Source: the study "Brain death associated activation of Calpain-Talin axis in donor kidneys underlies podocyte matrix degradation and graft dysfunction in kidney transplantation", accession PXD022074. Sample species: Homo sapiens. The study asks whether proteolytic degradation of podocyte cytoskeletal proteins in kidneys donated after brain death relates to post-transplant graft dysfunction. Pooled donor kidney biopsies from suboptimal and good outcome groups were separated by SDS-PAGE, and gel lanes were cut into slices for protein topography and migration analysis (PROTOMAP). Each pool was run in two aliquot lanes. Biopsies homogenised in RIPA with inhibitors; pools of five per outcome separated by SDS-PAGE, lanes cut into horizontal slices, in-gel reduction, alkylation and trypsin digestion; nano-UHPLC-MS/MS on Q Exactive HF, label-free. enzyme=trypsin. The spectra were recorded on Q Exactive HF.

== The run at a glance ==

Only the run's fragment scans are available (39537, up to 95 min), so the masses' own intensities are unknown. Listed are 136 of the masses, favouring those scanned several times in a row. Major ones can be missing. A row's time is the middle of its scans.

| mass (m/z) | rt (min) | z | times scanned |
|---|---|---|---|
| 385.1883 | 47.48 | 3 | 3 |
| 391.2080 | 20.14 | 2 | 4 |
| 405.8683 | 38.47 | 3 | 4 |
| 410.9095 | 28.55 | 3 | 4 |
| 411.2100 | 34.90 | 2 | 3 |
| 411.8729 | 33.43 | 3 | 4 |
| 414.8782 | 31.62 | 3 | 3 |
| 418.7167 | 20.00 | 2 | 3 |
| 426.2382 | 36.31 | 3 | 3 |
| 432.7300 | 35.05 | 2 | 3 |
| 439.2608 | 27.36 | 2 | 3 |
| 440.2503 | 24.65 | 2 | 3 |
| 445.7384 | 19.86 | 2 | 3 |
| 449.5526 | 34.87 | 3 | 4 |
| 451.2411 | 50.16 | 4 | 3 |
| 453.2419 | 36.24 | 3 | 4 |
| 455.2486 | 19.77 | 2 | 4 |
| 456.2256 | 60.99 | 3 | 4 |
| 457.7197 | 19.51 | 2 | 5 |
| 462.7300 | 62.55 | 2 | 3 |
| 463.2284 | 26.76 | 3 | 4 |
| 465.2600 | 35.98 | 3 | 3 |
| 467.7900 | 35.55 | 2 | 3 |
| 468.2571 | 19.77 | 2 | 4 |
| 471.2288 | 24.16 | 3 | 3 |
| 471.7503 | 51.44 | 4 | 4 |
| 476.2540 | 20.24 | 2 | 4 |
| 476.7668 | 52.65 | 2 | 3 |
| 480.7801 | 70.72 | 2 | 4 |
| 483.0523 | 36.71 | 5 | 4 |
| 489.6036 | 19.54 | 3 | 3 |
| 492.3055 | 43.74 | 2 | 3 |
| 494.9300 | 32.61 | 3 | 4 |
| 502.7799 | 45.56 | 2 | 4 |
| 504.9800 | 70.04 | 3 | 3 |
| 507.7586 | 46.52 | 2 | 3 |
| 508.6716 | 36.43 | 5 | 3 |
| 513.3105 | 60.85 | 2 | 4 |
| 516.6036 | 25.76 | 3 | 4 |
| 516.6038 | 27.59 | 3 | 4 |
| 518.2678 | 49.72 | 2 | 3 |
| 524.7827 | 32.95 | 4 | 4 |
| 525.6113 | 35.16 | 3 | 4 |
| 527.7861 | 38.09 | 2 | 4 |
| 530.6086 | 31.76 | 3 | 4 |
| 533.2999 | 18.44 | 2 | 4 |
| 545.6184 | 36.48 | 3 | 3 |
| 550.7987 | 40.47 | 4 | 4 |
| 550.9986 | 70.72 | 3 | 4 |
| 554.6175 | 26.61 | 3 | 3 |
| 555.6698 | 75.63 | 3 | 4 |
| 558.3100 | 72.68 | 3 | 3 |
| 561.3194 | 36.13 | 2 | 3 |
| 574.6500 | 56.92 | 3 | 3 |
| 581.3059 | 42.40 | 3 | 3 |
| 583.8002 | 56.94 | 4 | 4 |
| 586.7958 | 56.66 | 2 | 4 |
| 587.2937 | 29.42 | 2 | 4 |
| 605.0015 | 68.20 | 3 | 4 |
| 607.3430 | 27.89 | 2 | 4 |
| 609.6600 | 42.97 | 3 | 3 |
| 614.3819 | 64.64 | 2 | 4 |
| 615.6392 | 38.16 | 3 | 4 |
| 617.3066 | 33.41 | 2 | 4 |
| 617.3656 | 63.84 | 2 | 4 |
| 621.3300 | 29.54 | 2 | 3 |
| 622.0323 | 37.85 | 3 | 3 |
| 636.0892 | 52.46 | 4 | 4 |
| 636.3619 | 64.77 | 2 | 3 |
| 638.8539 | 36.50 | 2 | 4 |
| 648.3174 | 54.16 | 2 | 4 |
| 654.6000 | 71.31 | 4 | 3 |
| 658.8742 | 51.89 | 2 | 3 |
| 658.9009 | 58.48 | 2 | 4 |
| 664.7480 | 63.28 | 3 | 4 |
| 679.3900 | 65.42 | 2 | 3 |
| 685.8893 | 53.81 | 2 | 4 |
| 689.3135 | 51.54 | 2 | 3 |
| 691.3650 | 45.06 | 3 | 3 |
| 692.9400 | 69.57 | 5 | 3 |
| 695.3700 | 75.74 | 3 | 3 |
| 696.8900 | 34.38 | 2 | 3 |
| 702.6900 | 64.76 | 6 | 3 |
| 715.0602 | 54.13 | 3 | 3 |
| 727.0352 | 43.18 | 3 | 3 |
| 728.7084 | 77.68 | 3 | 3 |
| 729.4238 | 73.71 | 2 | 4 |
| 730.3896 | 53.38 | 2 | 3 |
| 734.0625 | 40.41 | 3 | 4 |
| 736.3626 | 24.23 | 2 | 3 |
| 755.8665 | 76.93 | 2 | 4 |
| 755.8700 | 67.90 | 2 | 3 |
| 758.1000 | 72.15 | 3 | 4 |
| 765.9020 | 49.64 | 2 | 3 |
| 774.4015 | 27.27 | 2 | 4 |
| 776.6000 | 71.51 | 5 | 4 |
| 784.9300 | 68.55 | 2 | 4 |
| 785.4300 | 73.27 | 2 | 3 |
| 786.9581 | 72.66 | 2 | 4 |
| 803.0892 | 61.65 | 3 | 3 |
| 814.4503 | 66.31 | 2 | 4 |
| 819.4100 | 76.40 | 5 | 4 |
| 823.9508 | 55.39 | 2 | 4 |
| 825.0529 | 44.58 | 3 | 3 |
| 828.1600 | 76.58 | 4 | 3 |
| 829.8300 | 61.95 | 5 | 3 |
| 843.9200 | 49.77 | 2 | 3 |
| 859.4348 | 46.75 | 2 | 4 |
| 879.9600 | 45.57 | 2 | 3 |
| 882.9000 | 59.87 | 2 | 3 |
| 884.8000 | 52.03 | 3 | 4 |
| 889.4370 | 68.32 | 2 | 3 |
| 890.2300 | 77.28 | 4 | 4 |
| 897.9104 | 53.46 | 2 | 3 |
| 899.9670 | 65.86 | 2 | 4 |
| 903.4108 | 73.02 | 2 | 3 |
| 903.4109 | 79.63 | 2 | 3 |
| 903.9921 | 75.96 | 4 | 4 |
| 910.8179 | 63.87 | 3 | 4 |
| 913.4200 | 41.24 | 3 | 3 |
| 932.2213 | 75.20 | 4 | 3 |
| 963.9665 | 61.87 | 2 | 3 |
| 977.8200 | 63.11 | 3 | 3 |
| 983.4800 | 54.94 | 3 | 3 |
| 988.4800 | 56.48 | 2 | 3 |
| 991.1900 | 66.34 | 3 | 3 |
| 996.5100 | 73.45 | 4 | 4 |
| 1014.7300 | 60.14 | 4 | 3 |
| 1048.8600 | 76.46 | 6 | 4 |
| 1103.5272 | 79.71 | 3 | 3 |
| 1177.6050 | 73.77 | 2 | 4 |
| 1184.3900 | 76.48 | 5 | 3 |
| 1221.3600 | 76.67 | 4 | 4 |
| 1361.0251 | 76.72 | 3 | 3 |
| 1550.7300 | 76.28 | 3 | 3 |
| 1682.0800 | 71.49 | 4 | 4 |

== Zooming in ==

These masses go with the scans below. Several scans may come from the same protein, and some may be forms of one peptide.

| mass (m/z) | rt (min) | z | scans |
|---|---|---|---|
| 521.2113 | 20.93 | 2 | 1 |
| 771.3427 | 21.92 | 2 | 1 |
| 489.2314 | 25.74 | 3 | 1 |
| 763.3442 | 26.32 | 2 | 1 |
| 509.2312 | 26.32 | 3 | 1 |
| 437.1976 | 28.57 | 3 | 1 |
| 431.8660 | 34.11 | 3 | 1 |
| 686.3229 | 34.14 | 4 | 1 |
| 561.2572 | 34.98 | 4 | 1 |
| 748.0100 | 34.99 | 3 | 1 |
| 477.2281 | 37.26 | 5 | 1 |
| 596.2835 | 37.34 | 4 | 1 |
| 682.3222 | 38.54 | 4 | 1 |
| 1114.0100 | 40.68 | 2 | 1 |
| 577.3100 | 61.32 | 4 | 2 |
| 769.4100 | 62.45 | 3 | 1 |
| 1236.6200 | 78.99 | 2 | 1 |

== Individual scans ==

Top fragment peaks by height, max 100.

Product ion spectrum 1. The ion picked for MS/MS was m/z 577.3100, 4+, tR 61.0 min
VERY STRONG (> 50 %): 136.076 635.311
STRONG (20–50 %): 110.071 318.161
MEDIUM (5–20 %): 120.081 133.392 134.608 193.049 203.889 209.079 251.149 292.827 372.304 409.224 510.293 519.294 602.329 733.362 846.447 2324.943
Peptide matches: {"YSEGIKHVLQTFGPIPEFSR picked at isotope +1": "60%"}
From: Lambda-crystallin homolog (CRYL1, Q9Y2S2), if the peptide is right
Peak labels: Imm-H 110.071, Imm-F 120.081, Imm-Y 136.076, y5++ 318.161, y3 409.224, y5 635.311

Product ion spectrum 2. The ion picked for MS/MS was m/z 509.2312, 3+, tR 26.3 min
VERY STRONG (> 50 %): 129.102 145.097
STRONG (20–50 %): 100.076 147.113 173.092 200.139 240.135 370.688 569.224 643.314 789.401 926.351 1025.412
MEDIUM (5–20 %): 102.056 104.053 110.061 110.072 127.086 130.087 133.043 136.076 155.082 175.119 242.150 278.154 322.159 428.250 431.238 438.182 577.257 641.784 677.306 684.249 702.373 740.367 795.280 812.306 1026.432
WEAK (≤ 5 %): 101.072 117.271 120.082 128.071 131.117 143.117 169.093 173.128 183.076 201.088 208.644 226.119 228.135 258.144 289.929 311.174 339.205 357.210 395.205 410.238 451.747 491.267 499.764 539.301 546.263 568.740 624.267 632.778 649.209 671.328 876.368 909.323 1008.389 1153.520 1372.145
Peptide matches: {"ATAEKVNQDMC(+57.02)MK": "99%"}
From: Lambda-crystallin homolog (CRYL1, Q9Y2S2)
Peak labels: Imm-Q 101.072, Imm-E 102.056, Imm-M 104.053, y1-H2O 129.102, y1-NH3 130.087, Imm-C(cam) 133.043, a2 145.097, y1 147.113, b2-H2O 155.082, b2 173.092, internal-AE-H2O 183.076, internal-AE 201.088, b3-H2O 226.119, internal-EK-H2O 240.135, internal-EK 258.144, y2 278.154, internal-EKV-H2O 339.205, internal-EKV 357.210, internal-AEKV 428.250, y3 438.182, y9-NH3++ 568.740, y4 569.224, y9++ 577.257, y10-H2O++ 632.778, y10++ 641.784, y11++ 677.306, y5 684.249, y6-NH3 795.280, y6 812.306, y7-NH3 909.323, y7 926.351, y8-NH3 1008.389, y8 1025.412, y9 1153.520

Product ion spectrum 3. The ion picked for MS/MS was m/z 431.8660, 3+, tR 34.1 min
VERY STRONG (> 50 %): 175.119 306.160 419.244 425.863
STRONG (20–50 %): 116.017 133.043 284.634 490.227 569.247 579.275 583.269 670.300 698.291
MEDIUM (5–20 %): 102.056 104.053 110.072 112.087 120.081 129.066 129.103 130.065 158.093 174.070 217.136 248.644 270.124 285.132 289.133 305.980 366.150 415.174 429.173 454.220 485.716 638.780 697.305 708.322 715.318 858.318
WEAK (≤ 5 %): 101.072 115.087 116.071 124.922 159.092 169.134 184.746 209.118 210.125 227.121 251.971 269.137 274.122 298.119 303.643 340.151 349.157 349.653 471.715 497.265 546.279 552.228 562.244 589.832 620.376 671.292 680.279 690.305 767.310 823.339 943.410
Peptide matches: {"QWRDEC(+57.02)LMR": "99%"}
From: Lambda-crystallin homolog (CRYL1, Q9Y2S2)
Peak labels: a1 101.072, Imm-E 102.056, Imm-M 104.053, Imm-R-NH3 112.087, Imm-C(cam) 133.043, y1-NH3 158.093, Imm-W 159.092, y1 175.119, y3++ 210.125, b3-H2O++ 227.121, internal-C(+57.02)L 274.122, b4-H2O++ 284.634, y2-NH3 289.133, b2-NH3 298.119, y2 306.160, b5-H2O++ 349.157, y3 419.244, precursor-H2O+++ 425.863, b6-H2O++ 429.173, b3-NH3 454.220, b7-H2O++ 485.716, y7++ 490.227, y4-NH3 562.244, b4-NH3 569.247, y4 579.275, y8++ 583.269, y5-H2O 690.305, b5-H2O 697.305, b5-NH3 698.291, y5 708.322, b5 715.318, y6 823.339, b6-NH3 858.318

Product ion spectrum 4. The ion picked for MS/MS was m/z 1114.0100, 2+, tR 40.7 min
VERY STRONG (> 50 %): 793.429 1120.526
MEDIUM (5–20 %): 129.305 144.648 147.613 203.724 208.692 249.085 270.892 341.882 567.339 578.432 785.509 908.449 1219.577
Peptide matches: {"VNQDMC(+57.02)MKVPDDPEHLAAR picked at isotope +1": "55%"}
From: Lambda-crystallin homolog (CRYL1, Q9Y2S2), if the peptide is right
Peak labels: y5 567.339, y7 793.429, y8 908.449, y10 1120.526

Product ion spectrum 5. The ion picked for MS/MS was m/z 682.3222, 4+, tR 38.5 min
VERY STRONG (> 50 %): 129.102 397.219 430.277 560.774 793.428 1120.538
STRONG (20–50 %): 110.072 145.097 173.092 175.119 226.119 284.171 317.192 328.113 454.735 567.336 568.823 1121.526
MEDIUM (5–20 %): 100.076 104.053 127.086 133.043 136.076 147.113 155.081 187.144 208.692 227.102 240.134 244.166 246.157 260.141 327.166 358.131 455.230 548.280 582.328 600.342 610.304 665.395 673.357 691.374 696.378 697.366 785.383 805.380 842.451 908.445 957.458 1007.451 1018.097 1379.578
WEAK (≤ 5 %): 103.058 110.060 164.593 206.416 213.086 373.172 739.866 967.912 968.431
Peptide matches: {"ATAEKVNQDMC(+57.02)MKVPDDPEHLAAR": "99%"}
From: Lambda-crystallin homolog (CRYL1, Q9Y2S2)
Peak labels: Imm-M 104.053, Imm-H 110.072, Imm-C(cam) 133.043, a2 145.097, b2-H2O 155.081, b2 173.092, y1 175.119, internal-PD 213.086, b3-H2O 226.119, internal-PE 227.102, y2 246.157, internal-MK 260.141, y5++ 284.171, y3 317.192, internal-PDD 328.113, b4 373.172, y7++ 397.219, y4 430.277, y8++ 454.735, internal-PEHLA 548.280, y10++ 560.774, y5 567.336, b6-H2O 582.328, b6 600.342, y11++ 610.304, y6 696.378, y13++ 739.866, y20+++ 785.383, y7 793.428, y8 908.445, b9 957.458, b18-NH3++ 1007.451, y10 1120.538, b12 1379.578

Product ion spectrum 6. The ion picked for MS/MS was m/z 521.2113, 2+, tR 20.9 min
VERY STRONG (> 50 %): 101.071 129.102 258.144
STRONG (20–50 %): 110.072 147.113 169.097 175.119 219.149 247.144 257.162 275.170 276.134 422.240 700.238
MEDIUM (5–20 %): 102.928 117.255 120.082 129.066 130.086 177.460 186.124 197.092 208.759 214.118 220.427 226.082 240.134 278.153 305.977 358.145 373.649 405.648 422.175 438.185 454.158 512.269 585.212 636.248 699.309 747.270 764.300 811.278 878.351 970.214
Relative to scan 2, this peptide measures about 484.26 Da lighter. The peaks in common include scan 2's y1, y2 and y3.
Peptide matches: {"VNQDM(+15.99)C(+57.02)MK": "99%"}
From: Lambda-crystallin homolog (CRYL1, Q9Y2S2)
Peak labels: Imm-Q 101.071, y1-H2O 129.102, y1-NH3 130.086, y1 147.113, a2 186.124, b2-NH3 197.092, b2 214.118, y2 278.153, y6-H2O++ 405.648, y3 438.185, y4 585.212, y5-CH4SO 636.248, y5 700.238, y6-CH4SO 764.300, y6-NH3 811.278, y7-CH4SO 878.351

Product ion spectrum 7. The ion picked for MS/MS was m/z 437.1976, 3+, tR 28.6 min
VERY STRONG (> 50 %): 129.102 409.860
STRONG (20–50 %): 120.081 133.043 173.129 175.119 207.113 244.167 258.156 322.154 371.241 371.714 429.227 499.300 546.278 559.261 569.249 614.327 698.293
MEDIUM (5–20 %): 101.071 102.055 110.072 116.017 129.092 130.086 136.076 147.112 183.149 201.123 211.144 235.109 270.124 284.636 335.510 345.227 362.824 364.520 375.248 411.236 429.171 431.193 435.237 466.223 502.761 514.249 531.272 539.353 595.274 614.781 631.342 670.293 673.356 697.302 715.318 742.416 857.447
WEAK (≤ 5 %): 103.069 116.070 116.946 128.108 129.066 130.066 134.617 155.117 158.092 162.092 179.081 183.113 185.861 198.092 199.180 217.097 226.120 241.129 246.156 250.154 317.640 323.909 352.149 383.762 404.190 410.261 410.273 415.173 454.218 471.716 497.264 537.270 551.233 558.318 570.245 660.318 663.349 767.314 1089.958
Against scan 3, the neutral mass is about 15.99 Da heavier. The peaks in common include that scan's b5 and y1. Moved by the same mass: scan 3's y2 to 322.154, y3 to 435.237, y4 to 595.274.
Peptide matches: {"QWRDEC(+57.02)LM(+15.99)R": "98%"}
From: Lambda-crystallin homolog (CRYL1, Q9Y2S2)
Peak labels: a1 101.071, Imm-E 102.055, Imm-C(cam) 133.043, y1-NH3 158.092, y1 175.119, y2-CH4SO 258.156, b4-H2O++ 284.636, y2 322.154, y3-CH4SO 371.241, b6-H2O++ 429.171, precursor-H2O+++ 431.193, y3 435.237, b3-NH3 454.218, y4-CH4SO 531.272, b4-NH3 569.249, y4 595.274, y5-CH4SO 660.318, b5-H2O 697.302, b5-NH3 698.293, b5 715.318

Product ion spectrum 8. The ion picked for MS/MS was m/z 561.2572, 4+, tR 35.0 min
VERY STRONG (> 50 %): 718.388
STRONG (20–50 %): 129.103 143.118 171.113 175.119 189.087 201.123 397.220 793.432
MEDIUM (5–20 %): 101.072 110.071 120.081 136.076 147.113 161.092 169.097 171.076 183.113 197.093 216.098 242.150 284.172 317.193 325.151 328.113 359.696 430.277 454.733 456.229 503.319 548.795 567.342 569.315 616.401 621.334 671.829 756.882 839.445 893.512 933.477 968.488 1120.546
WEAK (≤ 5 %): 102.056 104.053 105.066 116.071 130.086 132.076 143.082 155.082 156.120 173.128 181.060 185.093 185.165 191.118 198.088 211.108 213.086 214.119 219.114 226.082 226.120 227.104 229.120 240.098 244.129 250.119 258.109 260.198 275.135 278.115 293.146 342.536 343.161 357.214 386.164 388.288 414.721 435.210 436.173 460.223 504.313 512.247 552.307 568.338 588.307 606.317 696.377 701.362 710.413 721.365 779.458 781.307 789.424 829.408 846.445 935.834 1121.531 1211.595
Against scan 5, this peptide measures about 484.26 Da lighter. Shared peaks include that scan's y4, y5, y5++, y6, y7, y7++, y8++ and y10.
Peptide matches: {"VNQDMC(+57.02)M(+15.99)KVPDDPEHLAAR": "55%", "VNQDM(+15.99)C(+57.02)MKVPDDPEHLAAR": "45%"}
Same sequence; the site is what is uncertain.
From: Lambda-crystallin homolog (CRYL1, Q9Y2S2)
Peak labels under the best match: Imm-Q 101.072, Imm-E 102.056, Imm-M 104.053, Imm-H 110.071, y1 175.119, b2-NH3 197.093, b2 214.119, y5++ 284.172, y3 317.193, b3-NH3 325.151, internal-PDD 328.113, y7++ 397.220, y4 430.277, y8++ 454.733, y9++ 512.247, y5 567.342, y6 696.377, y7 793.432, y10 1120.546
Likely also present: GIAVMDKEGNVLGHSR [z=3] - b2 171.113, b3 242.150, y4 456.229, y5 569.315, y8 839.445, y9 968.488

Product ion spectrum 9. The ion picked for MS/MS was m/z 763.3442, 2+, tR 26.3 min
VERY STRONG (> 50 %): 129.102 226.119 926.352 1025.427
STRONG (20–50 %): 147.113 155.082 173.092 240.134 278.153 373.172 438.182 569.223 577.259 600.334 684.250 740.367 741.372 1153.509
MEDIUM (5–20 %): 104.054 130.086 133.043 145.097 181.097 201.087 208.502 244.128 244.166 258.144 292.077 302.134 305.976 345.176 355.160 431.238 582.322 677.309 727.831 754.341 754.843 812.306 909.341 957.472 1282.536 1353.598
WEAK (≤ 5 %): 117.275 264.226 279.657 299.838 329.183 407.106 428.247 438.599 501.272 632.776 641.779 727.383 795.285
Same neutral mass as scan 2, in a different charge state and at about the same time. Recurring here: that scan's y5, y6, y7, y8, y9, y9++, y10++ and y11++.
Peptide matches: {"ATAEKVNQDMC(+57.02)MK": "99%"}
From: Lambda-crystallin homolog (CRYL1, Q9Y2S2)
Peak labels: Imm-M 104.054, y1-H2O 129.102, y1-NH3 130.086, Imm-C(cam) 133.043, a2 145.097, y1 147.113, b2-H2O 155.082, b2 173.092, internal-AE 201.087, b3-H2O 226.119, internal-EK-H2O 240.134, b3 244.128, internal-EK 258.144, y2 278.153, internal-MC(+57.02) 292.077, internal-TAE 302.134, internal-AEK 329.183, a4 345.176, b4-H2O 355.160, b4 373.172, internal-DMC(+57.02) 407.106, internal-AEKV 428.247, y3 438.182, b5 501.272, y4 569.223, y9++ 577.259, b6-H2O 582.322, b6 600.334, y10-H2O++ 632.776, y10++ 641.779, y11++ 677.309, y5 684.250, y12++ 727.831, precursor-H2O++ 754.341, precursor-NH3++ 754.843, y6-NH3 795.285, y6 812.306, y7-NH3 909.341, y7 926.352, b9 957.472, y8 1025.427, y9 1153.509, y10 1282.536, y11 1353.598

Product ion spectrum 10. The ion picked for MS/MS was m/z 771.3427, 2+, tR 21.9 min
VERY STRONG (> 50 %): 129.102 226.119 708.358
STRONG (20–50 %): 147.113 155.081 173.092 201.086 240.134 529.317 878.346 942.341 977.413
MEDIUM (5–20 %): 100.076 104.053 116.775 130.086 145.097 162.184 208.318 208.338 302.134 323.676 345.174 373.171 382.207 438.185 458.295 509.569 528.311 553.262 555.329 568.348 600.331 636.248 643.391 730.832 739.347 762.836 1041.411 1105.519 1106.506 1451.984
Relative to scan 9, the neutral mass is about 16.00 Da heavier. Shared peaks include scan 9's b2, b4, b6, y1 and y3. Moved by the same mass: scan 9's y7 to 942.341, y8 to 1041.411.
Peptide matches: {"ATAEKVNQDM(+15.99)C(+57.02)MK": "95%"}
From: Lambda-crystallin homolog (CRYL1, Q9Y2S2)
Peak labels: Imm-M 104.053, y1-H2O 129.102, y1-NH3 130.086, a2 145.097, y1 147.113, b2-H2O 155.081, b2 173.092, b3-H2O 226.119, internal-TAE 302.134, a4 345.174, b4 373.171, y3 438.185, b6 600.331, y5-CH4SO 636.248, precursor-NH3++ 762.836, y7-CH4SO 878.346, y7 942.341, y8-CH4SO 977.413, y8 1041.411, y9-CH4SO 1105.519

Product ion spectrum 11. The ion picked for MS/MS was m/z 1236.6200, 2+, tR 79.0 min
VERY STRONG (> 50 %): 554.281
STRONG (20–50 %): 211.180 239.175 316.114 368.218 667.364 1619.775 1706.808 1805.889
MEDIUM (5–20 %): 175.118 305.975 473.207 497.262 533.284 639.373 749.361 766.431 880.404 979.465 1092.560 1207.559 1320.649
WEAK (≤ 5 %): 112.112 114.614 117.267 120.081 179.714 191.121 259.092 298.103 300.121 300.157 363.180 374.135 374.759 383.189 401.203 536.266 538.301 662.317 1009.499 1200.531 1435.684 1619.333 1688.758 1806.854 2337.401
Peptide matches: {"(+26.02)-LVEEGIVSPSDLDLVMSEGLGMR": "90%"}
From: Lambda-crystallin homolog (CRYL1, Q9Y2S2)
Peak labels: a1 112.112, y1 175.118, a2 211.180, b2 239.175, internal-EE 259.092, internal-EEG-H2O 298.103, internal-PSD 300.121, internal-EGI 300.157, internal-EEG 316.114, y3 363.180, b3 368.218, b4 497.262, y5 533.284, b5-H2O 536.266, b5 554.281, a6 639.373, y6 662.317, b6 667.364, y7 749.361, b7 766.431, y8 880.404, y9 979.465, y10 1092.560, y11 1207.559, y12 1320.649, y13 1435.684, y15 1619.775, y16 1706.808, y17 1805.889

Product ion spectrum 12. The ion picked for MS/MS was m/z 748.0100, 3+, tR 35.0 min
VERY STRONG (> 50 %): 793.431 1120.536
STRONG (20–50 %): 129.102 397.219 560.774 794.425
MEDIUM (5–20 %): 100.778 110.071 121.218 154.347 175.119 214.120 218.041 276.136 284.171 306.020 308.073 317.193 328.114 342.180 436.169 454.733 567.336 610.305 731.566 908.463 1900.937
Relative to scan 5, this peptide measures about 484.25 Da lighter. The peaks in common include scan 5's y5++, y7, y7++, y8, y8++, y10, y10++ and y11++.
Peptide matches: {"VNQDM(+15.99)C(+57.02)MKVPDDPEHLAAR": "60%", "VNQDMC(+57.02)M(+15.99)KVPDDPEHLAAR": "40%"}
Same sequence; the site is what is uncertain.
From: Lambda-crystallin homolog (CRYL1, Q9Y2S2)
Peak labels under the best match: Imm-H 110.071, y1 175.119, b2 214.120, y5++ 284.171, internal-M(+15.99)C(+57.02) 308.073, y3 317.193, internal-PDD 328.114, b3 342.180, y7++ 397.219, y8++ 454.733, y10++ 560.774, y5 567.336, y11++ 610.305, y7 793.431, y8 908.463, y10 1120.536

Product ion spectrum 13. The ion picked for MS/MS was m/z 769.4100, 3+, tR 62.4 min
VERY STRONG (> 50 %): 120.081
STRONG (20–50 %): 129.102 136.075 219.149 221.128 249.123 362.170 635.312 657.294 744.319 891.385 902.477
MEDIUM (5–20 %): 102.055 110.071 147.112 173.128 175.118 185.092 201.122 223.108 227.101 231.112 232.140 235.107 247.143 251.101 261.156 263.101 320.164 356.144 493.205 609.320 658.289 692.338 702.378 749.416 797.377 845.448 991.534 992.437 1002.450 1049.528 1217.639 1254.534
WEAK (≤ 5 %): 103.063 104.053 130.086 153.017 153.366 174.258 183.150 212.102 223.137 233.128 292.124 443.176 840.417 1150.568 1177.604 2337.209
Peptide matches: {"YSEGIKHVLQTFGPIPEFSR picked at isotope +1": "90%"}
From: Lambda-crystallin homolog (CRYL1, Q9Y2S2)
Peak labels: Imm-E 102.055, Imm-H 110.071, Imm-F 120.081, Imm-Y 136.075, y1 175.118, a2 223.108, b2 251.101, y5 635.312, b12++ 702.378, y7 845.448, y8 902.477, y9 1049.528, y10 1150.568

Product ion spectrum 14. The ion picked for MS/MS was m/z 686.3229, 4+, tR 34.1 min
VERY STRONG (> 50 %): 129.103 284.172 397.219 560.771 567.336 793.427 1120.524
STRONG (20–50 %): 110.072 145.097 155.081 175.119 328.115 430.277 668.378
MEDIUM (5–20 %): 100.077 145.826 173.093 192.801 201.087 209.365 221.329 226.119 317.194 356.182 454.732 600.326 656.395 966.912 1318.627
Peptide matches: {"ATAEKVNQDM(+15.99)C(+57.02)MKVPDDPEHLAAR": "45%", "ATAEKVNQDMC(+57.02)M(+15.99)KVPDDPEHLAAR": "45%"}
Same sequence; the site is what is uncertain.
From: Lambda-crystallin homolog (CRYL1, Q9Y2S2)
Peak labels under the best match: Imm-H 110.072, a2 145.097, b2-H2O 155.081, b2 173.093, y1 175.119, internal-AE 201.087, b3-H2O 226.119, y5++ 284.172, y3 317.194, internal-PDD 328.115, y7++ 397.219, y4 430.277, y8++ 454.732, y10++ 560.771, y5 567.336, b6 600.326, y7 793.427, b17-NH3++ 966.912, y10 1120.524

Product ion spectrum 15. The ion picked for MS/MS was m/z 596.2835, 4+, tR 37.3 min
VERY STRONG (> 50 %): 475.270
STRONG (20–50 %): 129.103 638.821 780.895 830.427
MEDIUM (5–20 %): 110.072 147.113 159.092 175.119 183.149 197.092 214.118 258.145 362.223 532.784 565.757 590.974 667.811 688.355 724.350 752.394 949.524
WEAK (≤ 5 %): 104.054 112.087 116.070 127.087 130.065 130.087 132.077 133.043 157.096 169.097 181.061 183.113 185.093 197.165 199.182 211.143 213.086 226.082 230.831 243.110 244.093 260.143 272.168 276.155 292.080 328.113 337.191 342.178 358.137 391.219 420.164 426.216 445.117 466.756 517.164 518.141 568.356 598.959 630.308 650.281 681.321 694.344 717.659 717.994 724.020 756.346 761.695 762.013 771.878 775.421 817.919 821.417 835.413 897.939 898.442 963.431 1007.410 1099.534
Peptide matches: {"VNQDMC(+57.02)MKVPDDPEHLAARR": "99%"}
From: Lambda-crystallin homolog (CRYL1, Q9Y2S2)
Peak labels: Imm-M 104.054, Imm-H 110.072, Imm-R-NH3 112.087, Imm-C(cam) 133.043, y1 175.119, internal-PD-CO 185.093, b2-NH3 197.092, internal-PD 213.086, b2 214.118, internal-NQ 243.110, internal-QD 244.093, internal-MK 260.143, internal-MC(+57.02) 292.080, internal-PDD 328.113, b3 342.178, internal-NQD 358.137, y6++ 362.223, y11+++ 426.216, y8-NH3++ 466.756, y8++ 475.270, y9++ 532.784, y15+++ 598.959, y11-NH3++ 630.308, y11++ 638.821, y12++ 688.355, y13++ 752.394, y19+++ 761.695, y14++ 817.919, y15++ 897.939, y15++ 13C 898.442, y8 949.524, b8 1007.410

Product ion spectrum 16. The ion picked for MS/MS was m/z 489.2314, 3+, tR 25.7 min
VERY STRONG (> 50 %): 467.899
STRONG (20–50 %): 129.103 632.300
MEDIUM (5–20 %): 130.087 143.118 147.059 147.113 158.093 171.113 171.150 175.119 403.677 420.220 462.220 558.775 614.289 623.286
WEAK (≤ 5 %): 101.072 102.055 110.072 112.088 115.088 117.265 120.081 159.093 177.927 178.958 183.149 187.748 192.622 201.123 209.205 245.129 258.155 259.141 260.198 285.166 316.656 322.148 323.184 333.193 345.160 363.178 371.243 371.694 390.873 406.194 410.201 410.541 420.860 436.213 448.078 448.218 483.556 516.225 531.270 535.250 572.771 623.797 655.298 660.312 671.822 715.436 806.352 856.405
Peptide matches: {"RQWRDEC(+57.02)LM(+15.99)R": "90%"}
From: Lambda-crystallin homolog (CRYL1, Q9Y2S2)
Peak labels: Imm-Q 101.072, Imm-E 102.055, Imm-R-NH3 112.088, y1-NH3 158.093, Imm-W 159.093, y1 175.119, y2-CH4SO 258.155, b2 285.166, y2 322.148, b5-NH3++ 363.178, y3-CH4SO 371.243, b5++ 371.694, b6++ 436.213, precursor-CH4SO+++ 467.899, precursor-NH3+++ 483.556, b7++ 516.225, y4-CH4SO 531.270, b8++ 572.771, y9++ 655.298, y5-CH4SO 660.312

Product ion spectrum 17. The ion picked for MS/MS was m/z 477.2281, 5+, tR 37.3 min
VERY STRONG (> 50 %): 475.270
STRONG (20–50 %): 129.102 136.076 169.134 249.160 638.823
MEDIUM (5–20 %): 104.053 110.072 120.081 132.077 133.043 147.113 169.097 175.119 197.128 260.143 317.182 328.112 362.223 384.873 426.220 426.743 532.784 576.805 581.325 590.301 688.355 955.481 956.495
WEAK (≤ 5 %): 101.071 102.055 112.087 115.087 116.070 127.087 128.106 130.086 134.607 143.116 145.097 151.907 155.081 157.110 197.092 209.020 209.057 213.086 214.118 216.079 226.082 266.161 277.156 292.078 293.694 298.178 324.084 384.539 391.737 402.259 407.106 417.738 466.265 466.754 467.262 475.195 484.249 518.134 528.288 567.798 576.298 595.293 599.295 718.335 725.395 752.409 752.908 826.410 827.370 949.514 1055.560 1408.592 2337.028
The same neutral mass as scan 15, in a different charge state and at about the same time. Shared peaks include scan 15's y1, y6++, y8++, y9++, y11++, y11+++, y12++ and y13++.
Peptide matches: {"VNQDMC(+57.02)MKVPDDPEHLAARR": "99%"}
From: Lambda-crystallin homolog (CRYL1, Q9Y2S2)
Peak labels: Imm-Q 101.071, Imm-E 102.055, Imm-M 104.053, Imm-H 110.072, Imm-R-NH3 112.087, Imm-C(cam) 133.043, y1-H2O 157.110, internal-VP-CO 169.134, y1 175.119, b2-NH3 197.092, internal-VP 197.128, internal-PD 213.086, b2 214.118, internal-MK 260.143, internal-MC(+57.02) 292.078, y5++ 293.694, y8+++ 317.182, internal-PDD 328.112, y6++ 362.223, y3 402.259, internal-DMC(+57.02) 407.106, y7-H2O++ 417.738, y11+++ 426.220, y7++ 426.743, y8-H2O++ 466.265, y8-NH3++ 466.754, y8++ 475.270, y9++ 532.784, y10++ 590.301, y11++ 638.823, y12++ 688.355, y13++ 752.409, y13++ 13C 752.908

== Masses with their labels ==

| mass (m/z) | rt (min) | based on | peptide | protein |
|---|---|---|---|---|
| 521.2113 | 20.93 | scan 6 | VNQDM(+15.99)C(+57.02)MK | CRYL1 |
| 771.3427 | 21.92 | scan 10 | ATAEKVNQDM(+15.99)C(+57.02)MK | CRYL1 |
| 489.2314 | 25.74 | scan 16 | RQWRDEC(+57.02)LM(+15.99)R | CRYL1 |
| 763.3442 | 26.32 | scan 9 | ATAEKVNQDMC(+57.02)MK | CRYL1 |
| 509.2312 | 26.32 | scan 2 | ATAEKVNQDMC(+57.02)MK | CRYL1 |
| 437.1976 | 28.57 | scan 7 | QWRDEC(+57.02)LM(+15.99)R | CRYL1 |
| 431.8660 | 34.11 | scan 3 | QWRDEC(+57.02)LMR | CRYL1 |
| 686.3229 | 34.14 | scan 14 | ATAEKVNQDM(+15.99)C(+57.02)MKVPDDPEHLAAR (site uncertain) | CRYL1 |
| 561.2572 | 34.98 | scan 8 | VNQDMC(+57.02)M(+15.99)KVPDDPEHLAAR (site uncertain) | CRYL1 |
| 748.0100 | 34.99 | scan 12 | VNQDM(+15.99)C(+57.02)MKVPDDPEHLAAR (site uncertain) | CRYL1 |
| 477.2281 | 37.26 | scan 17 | VNQDMC(+57.02)MKVPDDPEHLAARR | CRYL1 |
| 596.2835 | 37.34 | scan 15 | VNQDMC(+57.02)MKVPDDPEHLAARR | CRYL1 |
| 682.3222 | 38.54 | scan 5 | ATAEKVNQDMC(+57.02)MKVPDDPEHLAAR | CRYL1 |
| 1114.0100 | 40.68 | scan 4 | VNQDMC(+57.02)MKVPDDPEHLAAR picked at isotope +1 (uncertain) | CRYL1, if the peptide is right |
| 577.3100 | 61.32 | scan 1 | YSEGIKHVLQTFGPIPEFSR picked at isotope +1 (uncertain) | CRYL1, if the peptide is right |
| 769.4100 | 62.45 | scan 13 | YSEGIKHVLQTFGPIPEFSR picked at isotope +1 | CRYL1 |
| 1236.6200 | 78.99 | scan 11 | (+26.02)-LVEEGIVSPSDLDLVMSEGLGMR | CRYL1 |

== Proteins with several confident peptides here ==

- Scans 2, 3, 5, 6, 7, 8, 9, 10, 11, 12, 13, 14, 15, 16 and 17: 9 peptides of Lambda-crystallin homolog (CRYL1, Q9Y2S2). These scans cover residues 209-231 and 255-308 of its 319 residues. Scans 1 and 4 may belong here too.